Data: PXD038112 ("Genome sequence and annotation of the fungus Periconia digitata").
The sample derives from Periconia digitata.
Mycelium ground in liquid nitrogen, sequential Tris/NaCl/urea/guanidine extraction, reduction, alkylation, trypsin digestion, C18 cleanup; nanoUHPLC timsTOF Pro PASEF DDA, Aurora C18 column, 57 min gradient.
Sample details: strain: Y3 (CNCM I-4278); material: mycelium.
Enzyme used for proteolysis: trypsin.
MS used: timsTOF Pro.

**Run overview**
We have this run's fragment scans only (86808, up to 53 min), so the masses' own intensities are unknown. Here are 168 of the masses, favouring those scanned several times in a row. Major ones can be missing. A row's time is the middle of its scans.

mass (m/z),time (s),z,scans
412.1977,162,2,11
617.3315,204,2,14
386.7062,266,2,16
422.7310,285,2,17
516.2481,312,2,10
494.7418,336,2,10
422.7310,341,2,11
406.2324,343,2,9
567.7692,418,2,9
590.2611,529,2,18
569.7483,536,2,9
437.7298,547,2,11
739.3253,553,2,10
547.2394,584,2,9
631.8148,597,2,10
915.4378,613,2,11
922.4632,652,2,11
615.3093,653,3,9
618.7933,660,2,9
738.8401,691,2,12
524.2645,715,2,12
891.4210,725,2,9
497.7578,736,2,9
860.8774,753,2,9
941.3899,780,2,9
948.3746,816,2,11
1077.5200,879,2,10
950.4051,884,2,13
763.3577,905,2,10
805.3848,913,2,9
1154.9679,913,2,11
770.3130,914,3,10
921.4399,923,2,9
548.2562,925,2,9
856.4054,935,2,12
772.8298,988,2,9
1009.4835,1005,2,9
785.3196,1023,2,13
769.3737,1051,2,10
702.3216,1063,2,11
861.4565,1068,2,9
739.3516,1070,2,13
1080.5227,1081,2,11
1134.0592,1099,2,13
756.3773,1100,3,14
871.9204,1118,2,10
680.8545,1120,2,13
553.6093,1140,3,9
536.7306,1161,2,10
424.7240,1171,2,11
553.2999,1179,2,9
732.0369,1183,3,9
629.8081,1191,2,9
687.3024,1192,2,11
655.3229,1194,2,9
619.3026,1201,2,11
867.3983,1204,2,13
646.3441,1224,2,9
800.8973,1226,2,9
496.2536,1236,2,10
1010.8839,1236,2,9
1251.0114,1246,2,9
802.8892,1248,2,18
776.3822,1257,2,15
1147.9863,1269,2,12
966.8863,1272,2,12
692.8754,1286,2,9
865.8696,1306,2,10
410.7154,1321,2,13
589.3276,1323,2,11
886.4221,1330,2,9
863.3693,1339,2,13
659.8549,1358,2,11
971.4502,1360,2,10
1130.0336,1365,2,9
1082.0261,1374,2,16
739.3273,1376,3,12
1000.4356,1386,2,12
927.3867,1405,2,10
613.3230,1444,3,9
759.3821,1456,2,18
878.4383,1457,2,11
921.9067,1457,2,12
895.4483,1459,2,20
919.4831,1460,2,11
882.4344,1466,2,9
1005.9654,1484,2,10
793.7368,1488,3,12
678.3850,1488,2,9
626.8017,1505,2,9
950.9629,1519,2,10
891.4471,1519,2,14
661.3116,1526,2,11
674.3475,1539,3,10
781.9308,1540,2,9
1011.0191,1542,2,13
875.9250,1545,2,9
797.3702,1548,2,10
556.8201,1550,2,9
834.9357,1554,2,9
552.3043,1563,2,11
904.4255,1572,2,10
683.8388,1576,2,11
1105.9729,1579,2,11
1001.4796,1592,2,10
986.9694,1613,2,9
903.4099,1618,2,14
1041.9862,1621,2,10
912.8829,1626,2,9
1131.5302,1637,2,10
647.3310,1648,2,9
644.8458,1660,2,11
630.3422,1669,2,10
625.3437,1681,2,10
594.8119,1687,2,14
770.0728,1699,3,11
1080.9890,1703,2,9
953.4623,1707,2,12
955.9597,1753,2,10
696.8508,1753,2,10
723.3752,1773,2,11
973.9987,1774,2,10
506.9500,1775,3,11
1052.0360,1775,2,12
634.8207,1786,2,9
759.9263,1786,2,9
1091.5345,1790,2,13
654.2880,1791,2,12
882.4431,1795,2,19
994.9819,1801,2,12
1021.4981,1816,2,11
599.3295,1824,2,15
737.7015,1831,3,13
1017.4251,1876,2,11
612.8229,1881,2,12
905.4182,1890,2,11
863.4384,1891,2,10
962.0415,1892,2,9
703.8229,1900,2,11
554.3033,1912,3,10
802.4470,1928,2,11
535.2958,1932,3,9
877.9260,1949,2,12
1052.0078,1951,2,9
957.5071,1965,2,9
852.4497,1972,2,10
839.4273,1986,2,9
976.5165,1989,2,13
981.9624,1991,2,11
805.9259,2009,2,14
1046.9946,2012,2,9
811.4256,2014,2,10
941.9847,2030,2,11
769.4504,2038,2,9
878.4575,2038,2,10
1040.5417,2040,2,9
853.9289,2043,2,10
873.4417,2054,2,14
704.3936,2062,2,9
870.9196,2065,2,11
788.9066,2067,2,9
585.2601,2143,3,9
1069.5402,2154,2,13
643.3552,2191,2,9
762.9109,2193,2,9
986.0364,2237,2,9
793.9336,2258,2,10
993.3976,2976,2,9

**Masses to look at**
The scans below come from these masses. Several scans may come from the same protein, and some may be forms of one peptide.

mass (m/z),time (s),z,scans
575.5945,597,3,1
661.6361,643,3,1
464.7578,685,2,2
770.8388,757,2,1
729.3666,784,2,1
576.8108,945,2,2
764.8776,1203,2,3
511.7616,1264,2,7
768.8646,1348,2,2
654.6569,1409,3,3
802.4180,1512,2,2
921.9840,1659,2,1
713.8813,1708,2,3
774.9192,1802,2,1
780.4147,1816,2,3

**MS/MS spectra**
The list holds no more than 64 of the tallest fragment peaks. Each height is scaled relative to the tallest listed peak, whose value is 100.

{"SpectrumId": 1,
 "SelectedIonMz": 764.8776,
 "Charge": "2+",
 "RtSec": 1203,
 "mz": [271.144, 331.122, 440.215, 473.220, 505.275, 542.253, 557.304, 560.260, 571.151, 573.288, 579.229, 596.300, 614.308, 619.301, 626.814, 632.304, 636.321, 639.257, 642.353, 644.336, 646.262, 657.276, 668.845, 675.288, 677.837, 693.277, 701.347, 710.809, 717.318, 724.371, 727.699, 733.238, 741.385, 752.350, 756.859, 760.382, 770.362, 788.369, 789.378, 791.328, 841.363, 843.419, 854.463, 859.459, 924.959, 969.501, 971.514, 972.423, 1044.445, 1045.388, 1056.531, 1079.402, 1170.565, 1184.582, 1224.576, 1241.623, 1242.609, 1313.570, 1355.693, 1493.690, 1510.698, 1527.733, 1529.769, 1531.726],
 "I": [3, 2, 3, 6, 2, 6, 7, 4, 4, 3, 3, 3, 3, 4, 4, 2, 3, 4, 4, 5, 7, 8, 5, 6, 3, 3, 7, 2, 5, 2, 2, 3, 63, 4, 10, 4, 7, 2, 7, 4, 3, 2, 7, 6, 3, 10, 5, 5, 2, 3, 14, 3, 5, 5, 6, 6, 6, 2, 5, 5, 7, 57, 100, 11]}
Suggested sequence: SSIGQSDLPSPTSPR
Conf.: high
Fragment matches:
mz,ion
557.304,y5
644.336,y6
741.385,y7
854.463,y8
969.501,y9
1056.531,y10
1184.582,y11
1241.623,y12
560.260,b6
675.288,b7
788.369,b8
1170.565,b12
724.371,y7-NH3
1224.576,y12-NH3
668.845,y13-H2O++
542.253,b6-H2O
657.276,b7-H2O
770.362,b8-H2O
760.382,a8
331.122,int QSD

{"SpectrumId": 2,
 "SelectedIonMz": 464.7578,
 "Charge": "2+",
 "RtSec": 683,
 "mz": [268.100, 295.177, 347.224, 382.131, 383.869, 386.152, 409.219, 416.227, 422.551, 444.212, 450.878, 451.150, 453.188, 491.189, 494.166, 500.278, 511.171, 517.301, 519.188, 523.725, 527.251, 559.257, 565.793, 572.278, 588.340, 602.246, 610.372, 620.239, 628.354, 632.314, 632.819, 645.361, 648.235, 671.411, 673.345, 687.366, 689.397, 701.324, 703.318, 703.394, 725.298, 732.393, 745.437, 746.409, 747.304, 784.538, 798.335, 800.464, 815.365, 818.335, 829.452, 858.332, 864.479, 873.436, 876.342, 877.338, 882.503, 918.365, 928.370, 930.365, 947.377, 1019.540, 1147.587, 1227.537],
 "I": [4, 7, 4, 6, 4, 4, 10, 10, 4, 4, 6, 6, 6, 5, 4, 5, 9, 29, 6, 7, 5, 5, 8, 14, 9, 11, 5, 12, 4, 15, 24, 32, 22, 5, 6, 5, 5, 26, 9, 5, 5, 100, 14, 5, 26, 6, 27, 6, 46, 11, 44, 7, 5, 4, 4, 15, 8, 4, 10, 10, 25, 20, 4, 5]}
Suggested sequence: VPSGAASALR
Conf.: high
Fragment matches:
mz,ion
517.301,y5
588.340,y6
645.361,y7
732.393,y8
500.278,y5-NH3

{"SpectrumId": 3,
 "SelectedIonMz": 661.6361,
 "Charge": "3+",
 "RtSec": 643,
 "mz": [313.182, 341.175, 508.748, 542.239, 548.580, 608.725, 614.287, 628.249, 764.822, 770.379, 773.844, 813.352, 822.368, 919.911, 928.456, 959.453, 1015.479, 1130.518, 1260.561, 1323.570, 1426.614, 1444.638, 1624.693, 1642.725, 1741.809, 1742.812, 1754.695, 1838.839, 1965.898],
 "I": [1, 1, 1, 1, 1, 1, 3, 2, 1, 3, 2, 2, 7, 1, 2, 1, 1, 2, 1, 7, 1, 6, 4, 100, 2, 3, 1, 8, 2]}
Suggested sequence: GSPVPTDAQDSSATAHQASR
Conf.: fairly high
Fragment matches:
mz,ion
770.379,y7
928.456,y9
1015.479,y10
1130.518,y11
1444.638,y14
1642.725,y16
1741.809,y17
1838.839,y18
919.911,y18++
341.175,b4
1426.614,y14-H2O
764.822,y15-NH3++
1624.693,y16-H2O
813.352,y16-NH3++
313.182,a4
628.249,int PTDAQD
1742.812,y17 isotope

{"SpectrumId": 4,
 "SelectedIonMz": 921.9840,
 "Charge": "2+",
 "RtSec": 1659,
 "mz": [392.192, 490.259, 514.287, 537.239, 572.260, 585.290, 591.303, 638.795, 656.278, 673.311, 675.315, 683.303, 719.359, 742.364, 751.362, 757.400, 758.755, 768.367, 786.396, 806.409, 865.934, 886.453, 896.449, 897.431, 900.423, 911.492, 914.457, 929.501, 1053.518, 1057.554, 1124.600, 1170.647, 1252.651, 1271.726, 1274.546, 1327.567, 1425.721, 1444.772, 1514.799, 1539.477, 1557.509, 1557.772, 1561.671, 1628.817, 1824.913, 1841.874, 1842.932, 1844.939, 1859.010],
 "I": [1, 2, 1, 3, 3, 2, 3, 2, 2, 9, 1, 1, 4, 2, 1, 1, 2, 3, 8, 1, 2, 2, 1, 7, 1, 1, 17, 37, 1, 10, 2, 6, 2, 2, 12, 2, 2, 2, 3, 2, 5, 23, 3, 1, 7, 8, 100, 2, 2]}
Suggested sequence: ITDAGNTLQPLQTVSER
Conf.: high
Fragment matches:
mz,ion
490.259,y4
591.303,y5
719.359,y6
929.501,y8
1057.554,y9
1170.647,y10
757.400,y14++
1628.817,y15
572.260,b6
673.311,b7
786.396,b8
914.457,b9
1124.600,b11
1252.651,b12
911.492,y8-H2O
1425.721,y13-NH3
806.409,y15-NH3++
656.278,b7-NH3
896.449,b9-H2O
897.431,b9-NH3
886.453,a9

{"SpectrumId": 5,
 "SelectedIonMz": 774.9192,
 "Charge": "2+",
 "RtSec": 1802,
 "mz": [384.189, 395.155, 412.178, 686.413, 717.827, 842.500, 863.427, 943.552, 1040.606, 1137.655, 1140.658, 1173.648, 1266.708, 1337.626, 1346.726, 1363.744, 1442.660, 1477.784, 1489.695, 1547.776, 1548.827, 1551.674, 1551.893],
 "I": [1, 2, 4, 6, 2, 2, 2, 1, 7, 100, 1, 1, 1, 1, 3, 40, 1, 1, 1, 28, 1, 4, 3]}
Suggested sequence: ANPEPPTGVPSLLTR
Conf.: high
Fragment matches:
mz,ion
686.413,y6
842.500,y8
943.552,y9
1040.606,y10
1137.655,y11
1266.708,y12
1363.744,y13
1477.784,y14
412.178,b4
863.427,b9
1346.726,y13-NH3
395.155,b4-NH3
1548.827,p

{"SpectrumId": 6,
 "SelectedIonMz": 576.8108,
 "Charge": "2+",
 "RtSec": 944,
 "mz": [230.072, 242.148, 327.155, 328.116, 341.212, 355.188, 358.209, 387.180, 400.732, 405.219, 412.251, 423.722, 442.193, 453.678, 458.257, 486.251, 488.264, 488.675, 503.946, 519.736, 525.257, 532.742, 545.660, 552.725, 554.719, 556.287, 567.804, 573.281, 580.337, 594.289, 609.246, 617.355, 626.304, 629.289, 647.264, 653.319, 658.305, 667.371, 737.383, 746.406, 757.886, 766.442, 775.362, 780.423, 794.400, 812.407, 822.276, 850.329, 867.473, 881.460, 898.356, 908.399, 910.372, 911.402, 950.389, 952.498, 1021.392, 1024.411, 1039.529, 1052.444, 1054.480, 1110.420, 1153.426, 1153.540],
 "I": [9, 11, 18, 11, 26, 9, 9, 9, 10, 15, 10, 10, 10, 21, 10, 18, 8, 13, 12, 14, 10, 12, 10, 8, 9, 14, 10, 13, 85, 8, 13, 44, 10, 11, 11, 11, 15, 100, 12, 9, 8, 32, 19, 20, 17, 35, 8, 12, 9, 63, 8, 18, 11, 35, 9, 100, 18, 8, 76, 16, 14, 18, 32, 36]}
Suggested sequence: LSADVSPAAPPK
Conf.: high
Fragment matches:
mz,ion
341.212,y3
412.251,y4
580.337,y6
667.371,y7
766.442,y8
881.460,y9
952.498,y10
1039.529,y11
387.180,b4
486.251,b5
573.281,b6
812.407,b9
794.400,b9-H2O
458.257,a5
567.804,p-H2O++

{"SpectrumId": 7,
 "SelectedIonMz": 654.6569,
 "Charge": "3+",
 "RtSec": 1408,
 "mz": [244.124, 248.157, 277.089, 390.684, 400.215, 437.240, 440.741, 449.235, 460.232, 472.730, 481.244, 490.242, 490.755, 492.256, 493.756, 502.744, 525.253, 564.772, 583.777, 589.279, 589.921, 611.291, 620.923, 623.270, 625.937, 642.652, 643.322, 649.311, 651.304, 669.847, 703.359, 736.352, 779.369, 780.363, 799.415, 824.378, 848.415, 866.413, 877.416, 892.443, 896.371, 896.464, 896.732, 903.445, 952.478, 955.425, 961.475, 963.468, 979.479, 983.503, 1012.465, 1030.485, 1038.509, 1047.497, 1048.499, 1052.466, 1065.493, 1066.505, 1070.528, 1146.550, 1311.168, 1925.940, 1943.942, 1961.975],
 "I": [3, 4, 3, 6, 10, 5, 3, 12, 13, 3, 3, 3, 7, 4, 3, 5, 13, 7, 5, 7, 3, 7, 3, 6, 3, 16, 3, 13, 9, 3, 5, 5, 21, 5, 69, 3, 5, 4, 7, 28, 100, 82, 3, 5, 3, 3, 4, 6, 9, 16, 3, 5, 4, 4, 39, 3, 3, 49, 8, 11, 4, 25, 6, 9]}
Suggested sequence: GVEEHVQISSPPIEPDTK
Conf.: high
Fragment matches:
mz,ion
248.157,y2
460.232,y4
589.279,y5
799.415,y7
400.215,y7++
896.464,y8
983.503,y9
492.256,y9++
1070.528,y10
903.445,y16++
651.304,b6
779.369,b7
892.443,b8
979.479,b9
490.242,b9++
1066.505,b10
961.475,b9-H2O
481.244,b9-H2O++
1048.499,b10-H2O
525.253,b10-NH3++
1146.550,b11-NH3
1038.509,a10
1961.975,p
649.311,int PPIEPD

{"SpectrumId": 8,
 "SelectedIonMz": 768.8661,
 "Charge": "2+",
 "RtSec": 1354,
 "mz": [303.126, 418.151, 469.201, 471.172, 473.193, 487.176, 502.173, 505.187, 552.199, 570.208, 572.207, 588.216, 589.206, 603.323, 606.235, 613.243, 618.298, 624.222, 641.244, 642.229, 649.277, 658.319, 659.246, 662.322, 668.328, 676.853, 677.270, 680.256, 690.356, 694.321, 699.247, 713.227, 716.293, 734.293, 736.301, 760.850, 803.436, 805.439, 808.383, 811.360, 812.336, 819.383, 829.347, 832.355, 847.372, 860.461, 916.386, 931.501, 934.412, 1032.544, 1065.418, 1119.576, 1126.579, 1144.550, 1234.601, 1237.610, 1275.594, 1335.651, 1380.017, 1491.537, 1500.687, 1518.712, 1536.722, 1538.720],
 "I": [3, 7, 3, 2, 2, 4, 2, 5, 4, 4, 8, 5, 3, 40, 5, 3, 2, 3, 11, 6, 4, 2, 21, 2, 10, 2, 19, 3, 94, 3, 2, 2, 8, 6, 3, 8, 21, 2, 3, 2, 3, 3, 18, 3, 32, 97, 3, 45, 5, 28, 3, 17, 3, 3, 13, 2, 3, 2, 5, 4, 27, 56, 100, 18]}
Suggested sequence: SNTDSTAGISPIMSR
Conf.: high
Fragment matches:
mz,ion
603.323,y5
690.356,y6
803.436,y7
860.461,y8
931.501,y9
1032.544,y10
1119.576,y11
1234.601,y12
1335.651,y13
668.328,y13++
303.126,b3
418.151,b4
505.187,b5
606.235,b6
677.270,b7
734.293,b8
847.372,b9
934.412,b10
1144.550,b12
1275.594,b13
487.176,b5-H2O
588.216,b6-H2O
589.206,b6-NH3
716.293,b8-H2O
916.386,b10-H2O
649.277,a7
819.383,a9
1536.722,p

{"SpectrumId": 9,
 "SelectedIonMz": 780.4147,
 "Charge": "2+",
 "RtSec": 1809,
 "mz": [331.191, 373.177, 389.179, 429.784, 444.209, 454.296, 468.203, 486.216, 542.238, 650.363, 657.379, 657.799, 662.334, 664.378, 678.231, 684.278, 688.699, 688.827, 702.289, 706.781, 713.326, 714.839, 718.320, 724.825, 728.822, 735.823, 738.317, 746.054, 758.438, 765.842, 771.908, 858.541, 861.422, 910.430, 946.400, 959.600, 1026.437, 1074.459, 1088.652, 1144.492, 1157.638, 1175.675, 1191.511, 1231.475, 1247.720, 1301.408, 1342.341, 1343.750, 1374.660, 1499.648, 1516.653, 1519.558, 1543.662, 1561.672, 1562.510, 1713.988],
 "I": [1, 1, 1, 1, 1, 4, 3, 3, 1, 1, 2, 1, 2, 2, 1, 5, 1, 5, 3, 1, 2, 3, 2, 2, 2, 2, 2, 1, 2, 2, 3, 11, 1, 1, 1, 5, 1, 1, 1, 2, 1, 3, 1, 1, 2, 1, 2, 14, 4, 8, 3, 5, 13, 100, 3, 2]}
Suggested sequence: DTPASETPPPLPPLK
Conf.: fairly high
Fragment matches:
mz,ion
454.296,y4
858.541,y8
429.784,y8++
959.600,y9
1088.652,y10
1175.675,y11
1343.750,y13
702.289,b7
1157.638,y11-H2O
684.278,b7-H2O
771.908,p-NH3++

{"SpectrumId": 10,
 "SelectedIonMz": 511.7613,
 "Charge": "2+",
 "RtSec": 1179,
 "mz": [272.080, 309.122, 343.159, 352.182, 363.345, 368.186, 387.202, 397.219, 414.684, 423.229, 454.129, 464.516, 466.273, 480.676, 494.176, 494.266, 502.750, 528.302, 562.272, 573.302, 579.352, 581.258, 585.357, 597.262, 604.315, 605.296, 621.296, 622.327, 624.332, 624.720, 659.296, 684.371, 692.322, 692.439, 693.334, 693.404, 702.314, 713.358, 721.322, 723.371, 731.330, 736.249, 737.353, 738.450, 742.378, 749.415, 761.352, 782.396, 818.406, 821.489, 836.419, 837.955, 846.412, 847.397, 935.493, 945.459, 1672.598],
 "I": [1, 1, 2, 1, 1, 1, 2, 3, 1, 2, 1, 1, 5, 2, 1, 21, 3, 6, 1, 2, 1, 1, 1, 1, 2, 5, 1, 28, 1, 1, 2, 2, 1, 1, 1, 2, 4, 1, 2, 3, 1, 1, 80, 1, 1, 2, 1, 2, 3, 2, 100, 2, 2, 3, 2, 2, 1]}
Suggested sequence: SVVDQAFTR
Conf.: high
Fragment matches:
mz,ion
423.229,y3
494.266,y4
622.327,y5
737.353,y6
836.419,y7
935.493,y8
604.315,y5-H2O
605.296,y5-NH3
818.406,y7-H2O
502.750,p-H2O++
343.159,int VDQ

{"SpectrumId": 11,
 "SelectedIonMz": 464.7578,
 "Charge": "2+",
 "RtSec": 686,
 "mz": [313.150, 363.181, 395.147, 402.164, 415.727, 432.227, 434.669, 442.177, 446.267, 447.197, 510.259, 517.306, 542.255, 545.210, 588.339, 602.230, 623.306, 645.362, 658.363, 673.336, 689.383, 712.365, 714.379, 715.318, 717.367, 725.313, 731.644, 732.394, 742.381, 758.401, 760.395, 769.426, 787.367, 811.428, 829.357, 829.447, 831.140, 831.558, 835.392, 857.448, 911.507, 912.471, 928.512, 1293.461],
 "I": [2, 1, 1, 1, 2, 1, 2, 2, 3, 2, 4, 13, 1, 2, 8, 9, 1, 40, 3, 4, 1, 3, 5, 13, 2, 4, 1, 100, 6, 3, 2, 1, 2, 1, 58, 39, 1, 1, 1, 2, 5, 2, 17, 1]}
Same precursor as scan 2 and at about the same time. The peaks in common include scan 2's y5, y6, y7 and y8.
Suggested sequence: VPSGAASALR
Conf.: high
Fragment matches:
mz,ion
446.267,y4
517.306,y5
588.339,y6
645.362,y7
732.394,y8
829.447,y9
714.379,y8-H2O
811.428,y9-H2O
623.306,b8-H2O
928.512,p
313.150,int PSGA

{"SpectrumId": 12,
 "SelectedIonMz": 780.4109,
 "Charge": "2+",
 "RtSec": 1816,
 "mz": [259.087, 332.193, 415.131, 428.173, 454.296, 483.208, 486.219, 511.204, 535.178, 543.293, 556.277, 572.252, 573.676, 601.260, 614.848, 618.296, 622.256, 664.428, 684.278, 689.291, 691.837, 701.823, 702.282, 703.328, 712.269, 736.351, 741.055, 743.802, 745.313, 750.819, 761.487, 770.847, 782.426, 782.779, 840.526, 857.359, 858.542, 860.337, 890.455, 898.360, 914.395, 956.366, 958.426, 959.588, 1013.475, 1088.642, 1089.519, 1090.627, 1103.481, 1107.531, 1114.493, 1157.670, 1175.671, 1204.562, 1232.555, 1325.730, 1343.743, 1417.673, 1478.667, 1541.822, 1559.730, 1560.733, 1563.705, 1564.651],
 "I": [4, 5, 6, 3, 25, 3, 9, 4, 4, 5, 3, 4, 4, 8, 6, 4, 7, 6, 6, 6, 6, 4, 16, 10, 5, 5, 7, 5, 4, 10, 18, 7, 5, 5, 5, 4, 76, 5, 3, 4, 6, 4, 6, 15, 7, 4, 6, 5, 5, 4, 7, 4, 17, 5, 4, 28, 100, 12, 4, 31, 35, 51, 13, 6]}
The same precursor as scan 9 and at about the same time. Shared peaks include scan 9's b7, y4, y8, y9, y10, y11 and y13.
Suggested sequence: DTPASETPPPLPPLK
Conf.: high
Fragment matches:
mz,ion
454.296,y4
664.428,y6
761.487,y7
858.542,y8
959.588,y9
1088.642,y10
1175.671,y11
1343.743,y13
702.282,b7
1157.670,y11-H2O
614.848,y12-H2O++
1325.730,y13-H2O
684.278,b7-H2O
486.219,int PASET

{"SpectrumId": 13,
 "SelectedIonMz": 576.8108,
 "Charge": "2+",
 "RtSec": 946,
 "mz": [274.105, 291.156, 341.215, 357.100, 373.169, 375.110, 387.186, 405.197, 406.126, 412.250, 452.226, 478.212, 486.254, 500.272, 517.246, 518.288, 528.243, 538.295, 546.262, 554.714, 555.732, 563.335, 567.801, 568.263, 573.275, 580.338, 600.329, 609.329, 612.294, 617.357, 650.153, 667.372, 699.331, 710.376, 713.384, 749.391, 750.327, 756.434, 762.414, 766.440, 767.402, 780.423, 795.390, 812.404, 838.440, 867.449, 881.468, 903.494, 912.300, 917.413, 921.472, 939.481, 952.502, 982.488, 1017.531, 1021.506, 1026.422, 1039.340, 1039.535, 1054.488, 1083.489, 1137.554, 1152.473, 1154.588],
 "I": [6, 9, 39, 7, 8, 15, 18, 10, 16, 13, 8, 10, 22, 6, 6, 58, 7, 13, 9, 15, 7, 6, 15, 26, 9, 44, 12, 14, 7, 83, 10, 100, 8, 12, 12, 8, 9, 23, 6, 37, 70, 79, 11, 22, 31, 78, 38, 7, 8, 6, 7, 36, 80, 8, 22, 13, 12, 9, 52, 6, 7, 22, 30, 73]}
The same precursor as scan 6 and at about the same time. Shared peaks include that scan's y3, y4, y6, y7, y8, y9, y10 and y11.
Suggested sequence: LSADVSPAAPPK
Conf.: high
Fragment matches:
mz,ion
341.215,y3
412.250,y4
580.338,y6
667.372,y7
766.440,y8
881.468,y9
952.502,y10
1039.535,y11
387.186,b4
486.254,b5
573.275,b6
812.404,b9
1021.506,y11-H2O
567.801,p-H2O++
373.169,int SADV

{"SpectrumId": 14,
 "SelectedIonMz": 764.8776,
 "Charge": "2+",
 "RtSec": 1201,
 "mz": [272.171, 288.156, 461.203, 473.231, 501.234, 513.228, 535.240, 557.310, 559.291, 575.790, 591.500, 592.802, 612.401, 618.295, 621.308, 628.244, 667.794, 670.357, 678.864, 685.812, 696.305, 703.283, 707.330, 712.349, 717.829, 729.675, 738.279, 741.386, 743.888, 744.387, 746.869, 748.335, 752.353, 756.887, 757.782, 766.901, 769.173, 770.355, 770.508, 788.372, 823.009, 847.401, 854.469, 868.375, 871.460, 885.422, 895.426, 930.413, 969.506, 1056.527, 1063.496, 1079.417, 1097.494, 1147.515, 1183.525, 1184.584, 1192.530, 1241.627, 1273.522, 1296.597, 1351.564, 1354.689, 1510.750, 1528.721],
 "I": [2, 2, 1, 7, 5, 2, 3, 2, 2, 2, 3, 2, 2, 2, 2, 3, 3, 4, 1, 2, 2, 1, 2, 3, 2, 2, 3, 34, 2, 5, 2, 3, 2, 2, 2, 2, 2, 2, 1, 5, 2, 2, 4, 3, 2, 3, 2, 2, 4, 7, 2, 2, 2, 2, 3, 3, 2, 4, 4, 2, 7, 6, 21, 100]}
Same precursor as scan 1 and at about the same time. The peaks in common include that scan's b8, y5, y7, y8, y9, y10, y11 and y12.
Suggested sequence: SSIGQSDLPSPTSPR
Conf.: high
Fragment matches:
mz,ion
272.171,y2
557.310,y5
741.386,y7
854.469,y8
969.506,y9
1056.527,y10
1184.584,y11
592.802,y11++
1241.627,y12
621.308,y12++
1354.689,y13
288.156,b3
473.231,b5
788.372,b8
885.422,b9
712.349,y14-H2O++
770.355,b8-H2O

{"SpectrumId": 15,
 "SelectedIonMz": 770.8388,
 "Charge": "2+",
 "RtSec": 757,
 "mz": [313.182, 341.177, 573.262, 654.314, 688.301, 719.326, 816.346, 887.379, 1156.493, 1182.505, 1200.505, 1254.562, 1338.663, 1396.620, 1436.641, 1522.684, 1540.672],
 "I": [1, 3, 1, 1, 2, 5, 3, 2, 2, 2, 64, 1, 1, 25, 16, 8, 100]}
Against scan 3, this peptide measures about 442.22 Da lighter. Recurring here: that scan's b4. Moved by the same mass: scan 3's y10 to 573.262 (y6 here), y11 to 688.301 (y7 here), y16 to 1200.505 (y12 here), y18 to 1396.620 (y14 here).
Suggested sequence: GSPVPTDAQDSSATAH
Conf.: fairly high
Fragment matches:
mz,ion
573.262,y6
688.301,y7
816.346,y8
887.379,y9
1200.505,y12
1396.620,y14
341.177,b4
654.314,b7
1182.505,y12-H2O
1540.672,p

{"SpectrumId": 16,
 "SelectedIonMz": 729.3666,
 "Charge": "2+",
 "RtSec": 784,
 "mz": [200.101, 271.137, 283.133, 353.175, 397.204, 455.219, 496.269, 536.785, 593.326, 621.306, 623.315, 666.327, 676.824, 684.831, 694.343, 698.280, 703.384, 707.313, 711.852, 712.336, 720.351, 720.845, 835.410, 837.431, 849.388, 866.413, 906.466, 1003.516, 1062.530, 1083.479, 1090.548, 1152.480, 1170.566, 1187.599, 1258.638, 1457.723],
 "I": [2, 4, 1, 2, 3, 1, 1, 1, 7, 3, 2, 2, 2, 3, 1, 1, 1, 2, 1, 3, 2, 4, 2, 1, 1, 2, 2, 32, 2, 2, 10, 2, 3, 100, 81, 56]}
Suggested sequence: AQAPSPANQPVSYK
Conf.: high
Fragment matches:
mz,ion
397.204,y3
496.269,y4
593.326,y5
835.410,y7
906.466,y8
1003.516,y9
1090.548,y10
1187.599,y11
1258.638,y12
200.101,b2
271.137,b3
455.219,b5
623.315,b7
703.384,y6-H2O
536.785,y10-H2O++
1170.566,y11-NH3
621.306,y12-NH3++
720.351,p-H2O++
720.845,p-NH3++
1457.723,p

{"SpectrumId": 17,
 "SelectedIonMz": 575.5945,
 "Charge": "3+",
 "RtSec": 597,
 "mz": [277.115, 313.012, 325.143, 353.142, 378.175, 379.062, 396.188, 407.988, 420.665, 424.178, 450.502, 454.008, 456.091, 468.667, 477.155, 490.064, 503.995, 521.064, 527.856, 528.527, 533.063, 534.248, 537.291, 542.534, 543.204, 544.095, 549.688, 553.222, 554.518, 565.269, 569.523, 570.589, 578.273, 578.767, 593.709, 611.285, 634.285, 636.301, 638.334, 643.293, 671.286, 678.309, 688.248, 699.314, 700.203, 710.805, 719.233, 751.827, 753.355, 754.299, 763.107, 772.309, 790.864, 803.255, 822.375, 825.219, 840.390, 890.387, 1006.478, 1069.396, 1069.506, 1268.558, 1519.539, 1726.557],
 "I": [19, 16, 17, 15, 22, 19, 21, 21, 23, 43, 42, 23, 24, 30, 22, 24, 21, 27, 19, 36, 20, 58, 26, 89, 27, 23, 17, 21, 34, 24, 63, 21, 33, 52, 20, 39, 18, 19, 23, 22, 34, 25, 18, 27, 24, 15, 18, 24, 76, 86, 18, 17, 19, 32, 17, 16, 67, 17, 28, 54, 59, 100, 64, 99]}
Suggested sequence: QPSGAESDISDTPQHR
Conf.: fairly high
Fragment matches:
mz,ion
537.291,y4
638.334,y5
753.355,y6
840.390,y7
578.273,y10++
678.309,y12++
772.309,b8
822.375,y7-H2O
634.285,y11-NH3++
353.142,b4-NH3
424.178,b5-NH3
553.222,b6-NH3
754.299,b8-H2O

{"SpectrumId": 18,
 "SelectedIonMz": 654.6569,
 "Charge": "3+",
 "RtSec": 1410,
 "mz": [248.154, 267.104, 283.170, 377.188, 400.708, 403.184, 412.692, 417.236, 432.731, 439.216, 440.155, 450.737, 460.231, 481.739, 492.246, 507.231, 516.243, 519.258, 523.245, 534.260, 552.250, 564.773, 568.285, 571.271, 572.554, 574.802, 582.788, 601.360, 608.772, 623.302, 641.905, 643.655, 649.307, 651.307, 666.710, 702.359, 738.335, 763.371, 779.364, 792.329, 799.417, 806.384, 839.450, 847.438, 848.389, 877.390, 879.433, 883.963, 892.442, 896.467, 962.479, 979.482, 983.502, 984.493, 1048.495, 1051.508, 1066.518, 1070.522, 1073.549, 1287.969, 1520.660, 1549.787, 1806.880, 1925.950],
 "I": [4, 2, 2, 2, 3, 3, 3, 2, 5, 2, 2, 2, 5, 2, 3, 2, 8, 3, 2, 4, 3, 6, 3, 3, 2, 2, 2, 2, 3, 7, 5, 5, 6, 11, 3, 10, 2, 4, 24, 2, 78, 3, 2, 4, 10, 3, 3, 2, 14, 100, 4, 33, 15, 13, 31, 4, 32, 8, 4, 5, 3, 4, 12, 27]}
Same precursor as scan 7 and at about the same time. Recurring here: that scan's b9, b10, y4, y7, y8, y9, y9++ and y10.
Suggested sequence: GVEEHVQISSPPIEPDTK
Conf.: high
Fragment matches:
mz,ion
460.231,y4
702.359,y6
799.417,y7
896.467,y8
983.502,y9
492.246,y9++
1070.522,y10
552.250,b5
651.307,b6
779.364,b7
892.442,b8
979.482,b9
1066.518,b10
571.271,y5-H2O
879.433,y8-NH3
481.739,b9-NH3++
1048.495,b10-H2O

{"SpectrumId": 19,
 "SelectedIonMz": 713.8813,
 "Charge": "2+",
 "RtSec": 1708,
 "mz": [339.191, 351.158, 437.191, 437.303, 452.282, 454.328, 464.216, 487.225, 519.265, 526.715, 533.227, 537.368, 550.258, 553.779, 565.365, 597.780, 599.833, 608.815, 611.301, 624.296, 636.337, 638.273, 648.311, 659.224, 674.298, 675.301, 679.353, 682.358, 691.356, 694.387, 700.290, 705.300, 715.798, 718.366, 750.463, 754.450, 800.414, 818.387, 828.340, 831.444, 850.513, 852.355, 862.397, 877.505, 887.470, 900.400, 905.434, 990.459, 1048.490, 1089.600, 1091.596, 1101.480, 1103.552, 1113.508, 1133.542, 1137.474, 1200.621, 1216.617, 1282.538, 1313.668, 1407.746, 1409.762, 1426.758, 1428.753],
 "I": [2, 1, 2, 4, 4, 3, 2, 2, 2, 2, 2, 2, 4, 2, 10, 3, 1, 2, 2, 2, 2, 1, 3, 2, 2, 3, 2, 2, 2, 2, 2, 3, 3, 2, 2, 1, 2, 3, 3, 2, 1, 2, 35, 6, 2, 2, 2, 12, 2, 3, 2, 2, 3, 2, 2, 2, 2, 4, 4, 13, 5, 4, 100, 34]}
Suggested sequence: LPLLQPSQPDYR
Conf.: high
Fragment matches:
mz,ion
550.258,y4
862.397,y7
990.459,y8
1103.552,y9
1216.617,y10
608.815,y10++
1313.668,y11
437.303,b4
565.365,b5
877.505,b8
1089.600,b10
533.227,y4-NH3
487.225,y8-NH3++
537.368,a5
1426.758,p
452.282,int PLLQ

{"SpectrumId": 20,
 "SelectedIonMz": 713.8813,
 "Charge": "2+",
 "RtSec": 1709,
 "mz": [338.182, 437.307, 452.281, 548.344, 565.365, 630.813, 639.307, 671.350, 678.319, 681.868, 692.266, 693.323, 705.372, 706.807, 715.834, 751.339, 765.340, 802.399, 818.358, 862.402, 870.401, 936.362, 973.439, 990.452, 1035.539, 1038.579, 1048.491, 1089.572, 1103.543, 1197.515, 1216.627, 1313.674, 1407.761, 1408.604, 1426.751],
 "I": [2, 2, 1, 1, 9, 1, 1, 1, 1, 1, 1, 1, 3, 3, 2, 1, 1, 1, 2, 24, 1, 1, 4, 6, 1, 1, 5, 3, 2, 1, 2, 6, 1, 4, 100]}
Same precursor as scan 19 and at about the same time. The peaks in common include scan 19's b4, b5, y7, y8, y9, y10 and y11.
Suggested sequence: LPLLQPSQPDYR
Conf.: high
Fragment matches:
mz,ion
338.182,y2
678.319,y5
765.340,y6
862.402,y7
990.452,y8
1103.543,y9
1216.627,y10
1313.674,y11
437.307,b4
565.365,b5
1089.572,b10
973.439,y8-NH3
548.344,b5-NH3
705.372,p-NH3++
1426.751,p
452.281,int PLLQ

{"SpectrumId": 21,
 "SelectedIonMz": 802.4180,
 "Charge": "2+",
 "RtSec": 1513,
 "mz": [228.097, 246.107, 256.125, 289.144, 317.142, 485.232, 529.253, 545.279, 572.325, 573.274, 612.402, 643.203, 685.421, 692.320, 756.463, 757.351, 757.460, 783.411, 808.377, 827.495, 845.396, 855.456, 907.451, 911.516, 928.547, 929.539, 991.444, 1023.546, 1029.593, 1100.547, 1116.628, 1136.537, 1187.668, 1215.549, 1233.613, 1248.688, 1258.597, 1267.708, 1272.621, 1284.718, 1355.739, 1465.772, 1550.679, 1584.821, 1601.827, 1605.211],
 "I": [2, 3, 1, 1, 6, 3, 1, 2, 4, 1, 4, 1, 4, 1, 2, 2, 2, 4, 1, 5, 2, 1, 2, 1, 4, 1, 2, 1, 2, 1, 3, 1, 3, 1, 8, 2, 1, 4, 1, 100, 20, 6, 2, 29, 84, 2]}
Suggested sequence: HPVASAEPSDPLAALK at M+1
Conf.: low
Fragment matches:
mz,ion
612.402,y6
911.516,y9
1465.772,y15
991.444,b10
1272.621,b13
1023.546,y10-NH3
545.279,b6-H2O

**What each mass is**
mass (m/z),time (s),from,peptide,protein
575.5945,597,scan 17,QPSGAESDISDTPQHR,Uncharacterized protein (A0A9W4UGP6)
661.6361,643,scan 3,GSPVPTDAQDSSATAHQASR,Uncharacterized protein (A0A9W4UGP6)
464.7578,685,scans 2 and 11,VPSGAASALR,Uncharacterized protein (A0A9W4UGP6)
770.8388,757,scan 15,GSPVPTDAQDSSATAH,Uncharacterized protein (A0A9W4UGP6)
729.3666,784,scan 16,AQAPSPANQPVSYK,Uncharacterized protein (A0A9W4UGP6)
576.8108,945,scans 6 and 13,LSADVSPAAPPK,Uncharacterized protein (A0A9W4UGP6)
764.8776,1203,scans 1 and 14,SSIGQSDLPSPTSPR,Uncharacterized protein (A0A9W4UGP6)
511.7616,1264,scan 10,SVVDQAFTR,Uncharacterized protein (A0A9W4UGP6)
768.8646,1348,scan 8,SNTDSTAGISPIMSR,Uncharacterized protein (A0A9W4UGP6)
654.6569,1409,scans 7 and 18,GVEEHVQISSPPIEPDTK,Uncharacterized protein (A0A9W4UGP6)
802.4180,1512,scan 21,HPVASAEPSDPLAALK at M+1 (only a guess),"Uncharacterized protein (A0A9W4UGP6), if the peptide is right"
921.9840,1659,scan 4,ITDAGNTLQPLQTVSER,Uncharacterized protein (A0A9W4UGP6)
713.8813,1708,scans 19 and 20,LPLLQPSQPDYR,Uncharacterized protein (A0A9W4UGP6)
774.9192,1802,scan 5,ANPEPPTGVPSLLTR,Uncharacterized protein (A0A9W4UGP6)
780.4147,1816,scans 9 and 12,DTPASETPPPLPPLK,Uncharacterized protein (A0A9W4UGP6)

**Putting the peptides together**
- Scans 1, 2, 3, 4, 5, 6, 7, 8, 9, 10, 11, 12, 13, 14, 15, 16, 17, 18, 19 and 20: 14 peptides of Uncharacterized protein (PDIGIT_LOCUS8735, A0A9W4UGP6). These scans cover residues 20-33, 157-172, 210-224, 279-295, 355-363, 385-409, 736-750, 864-878, 885-922, 975-986 and 2114-2125 of its 3018 residues. Scan 21 may belong here too.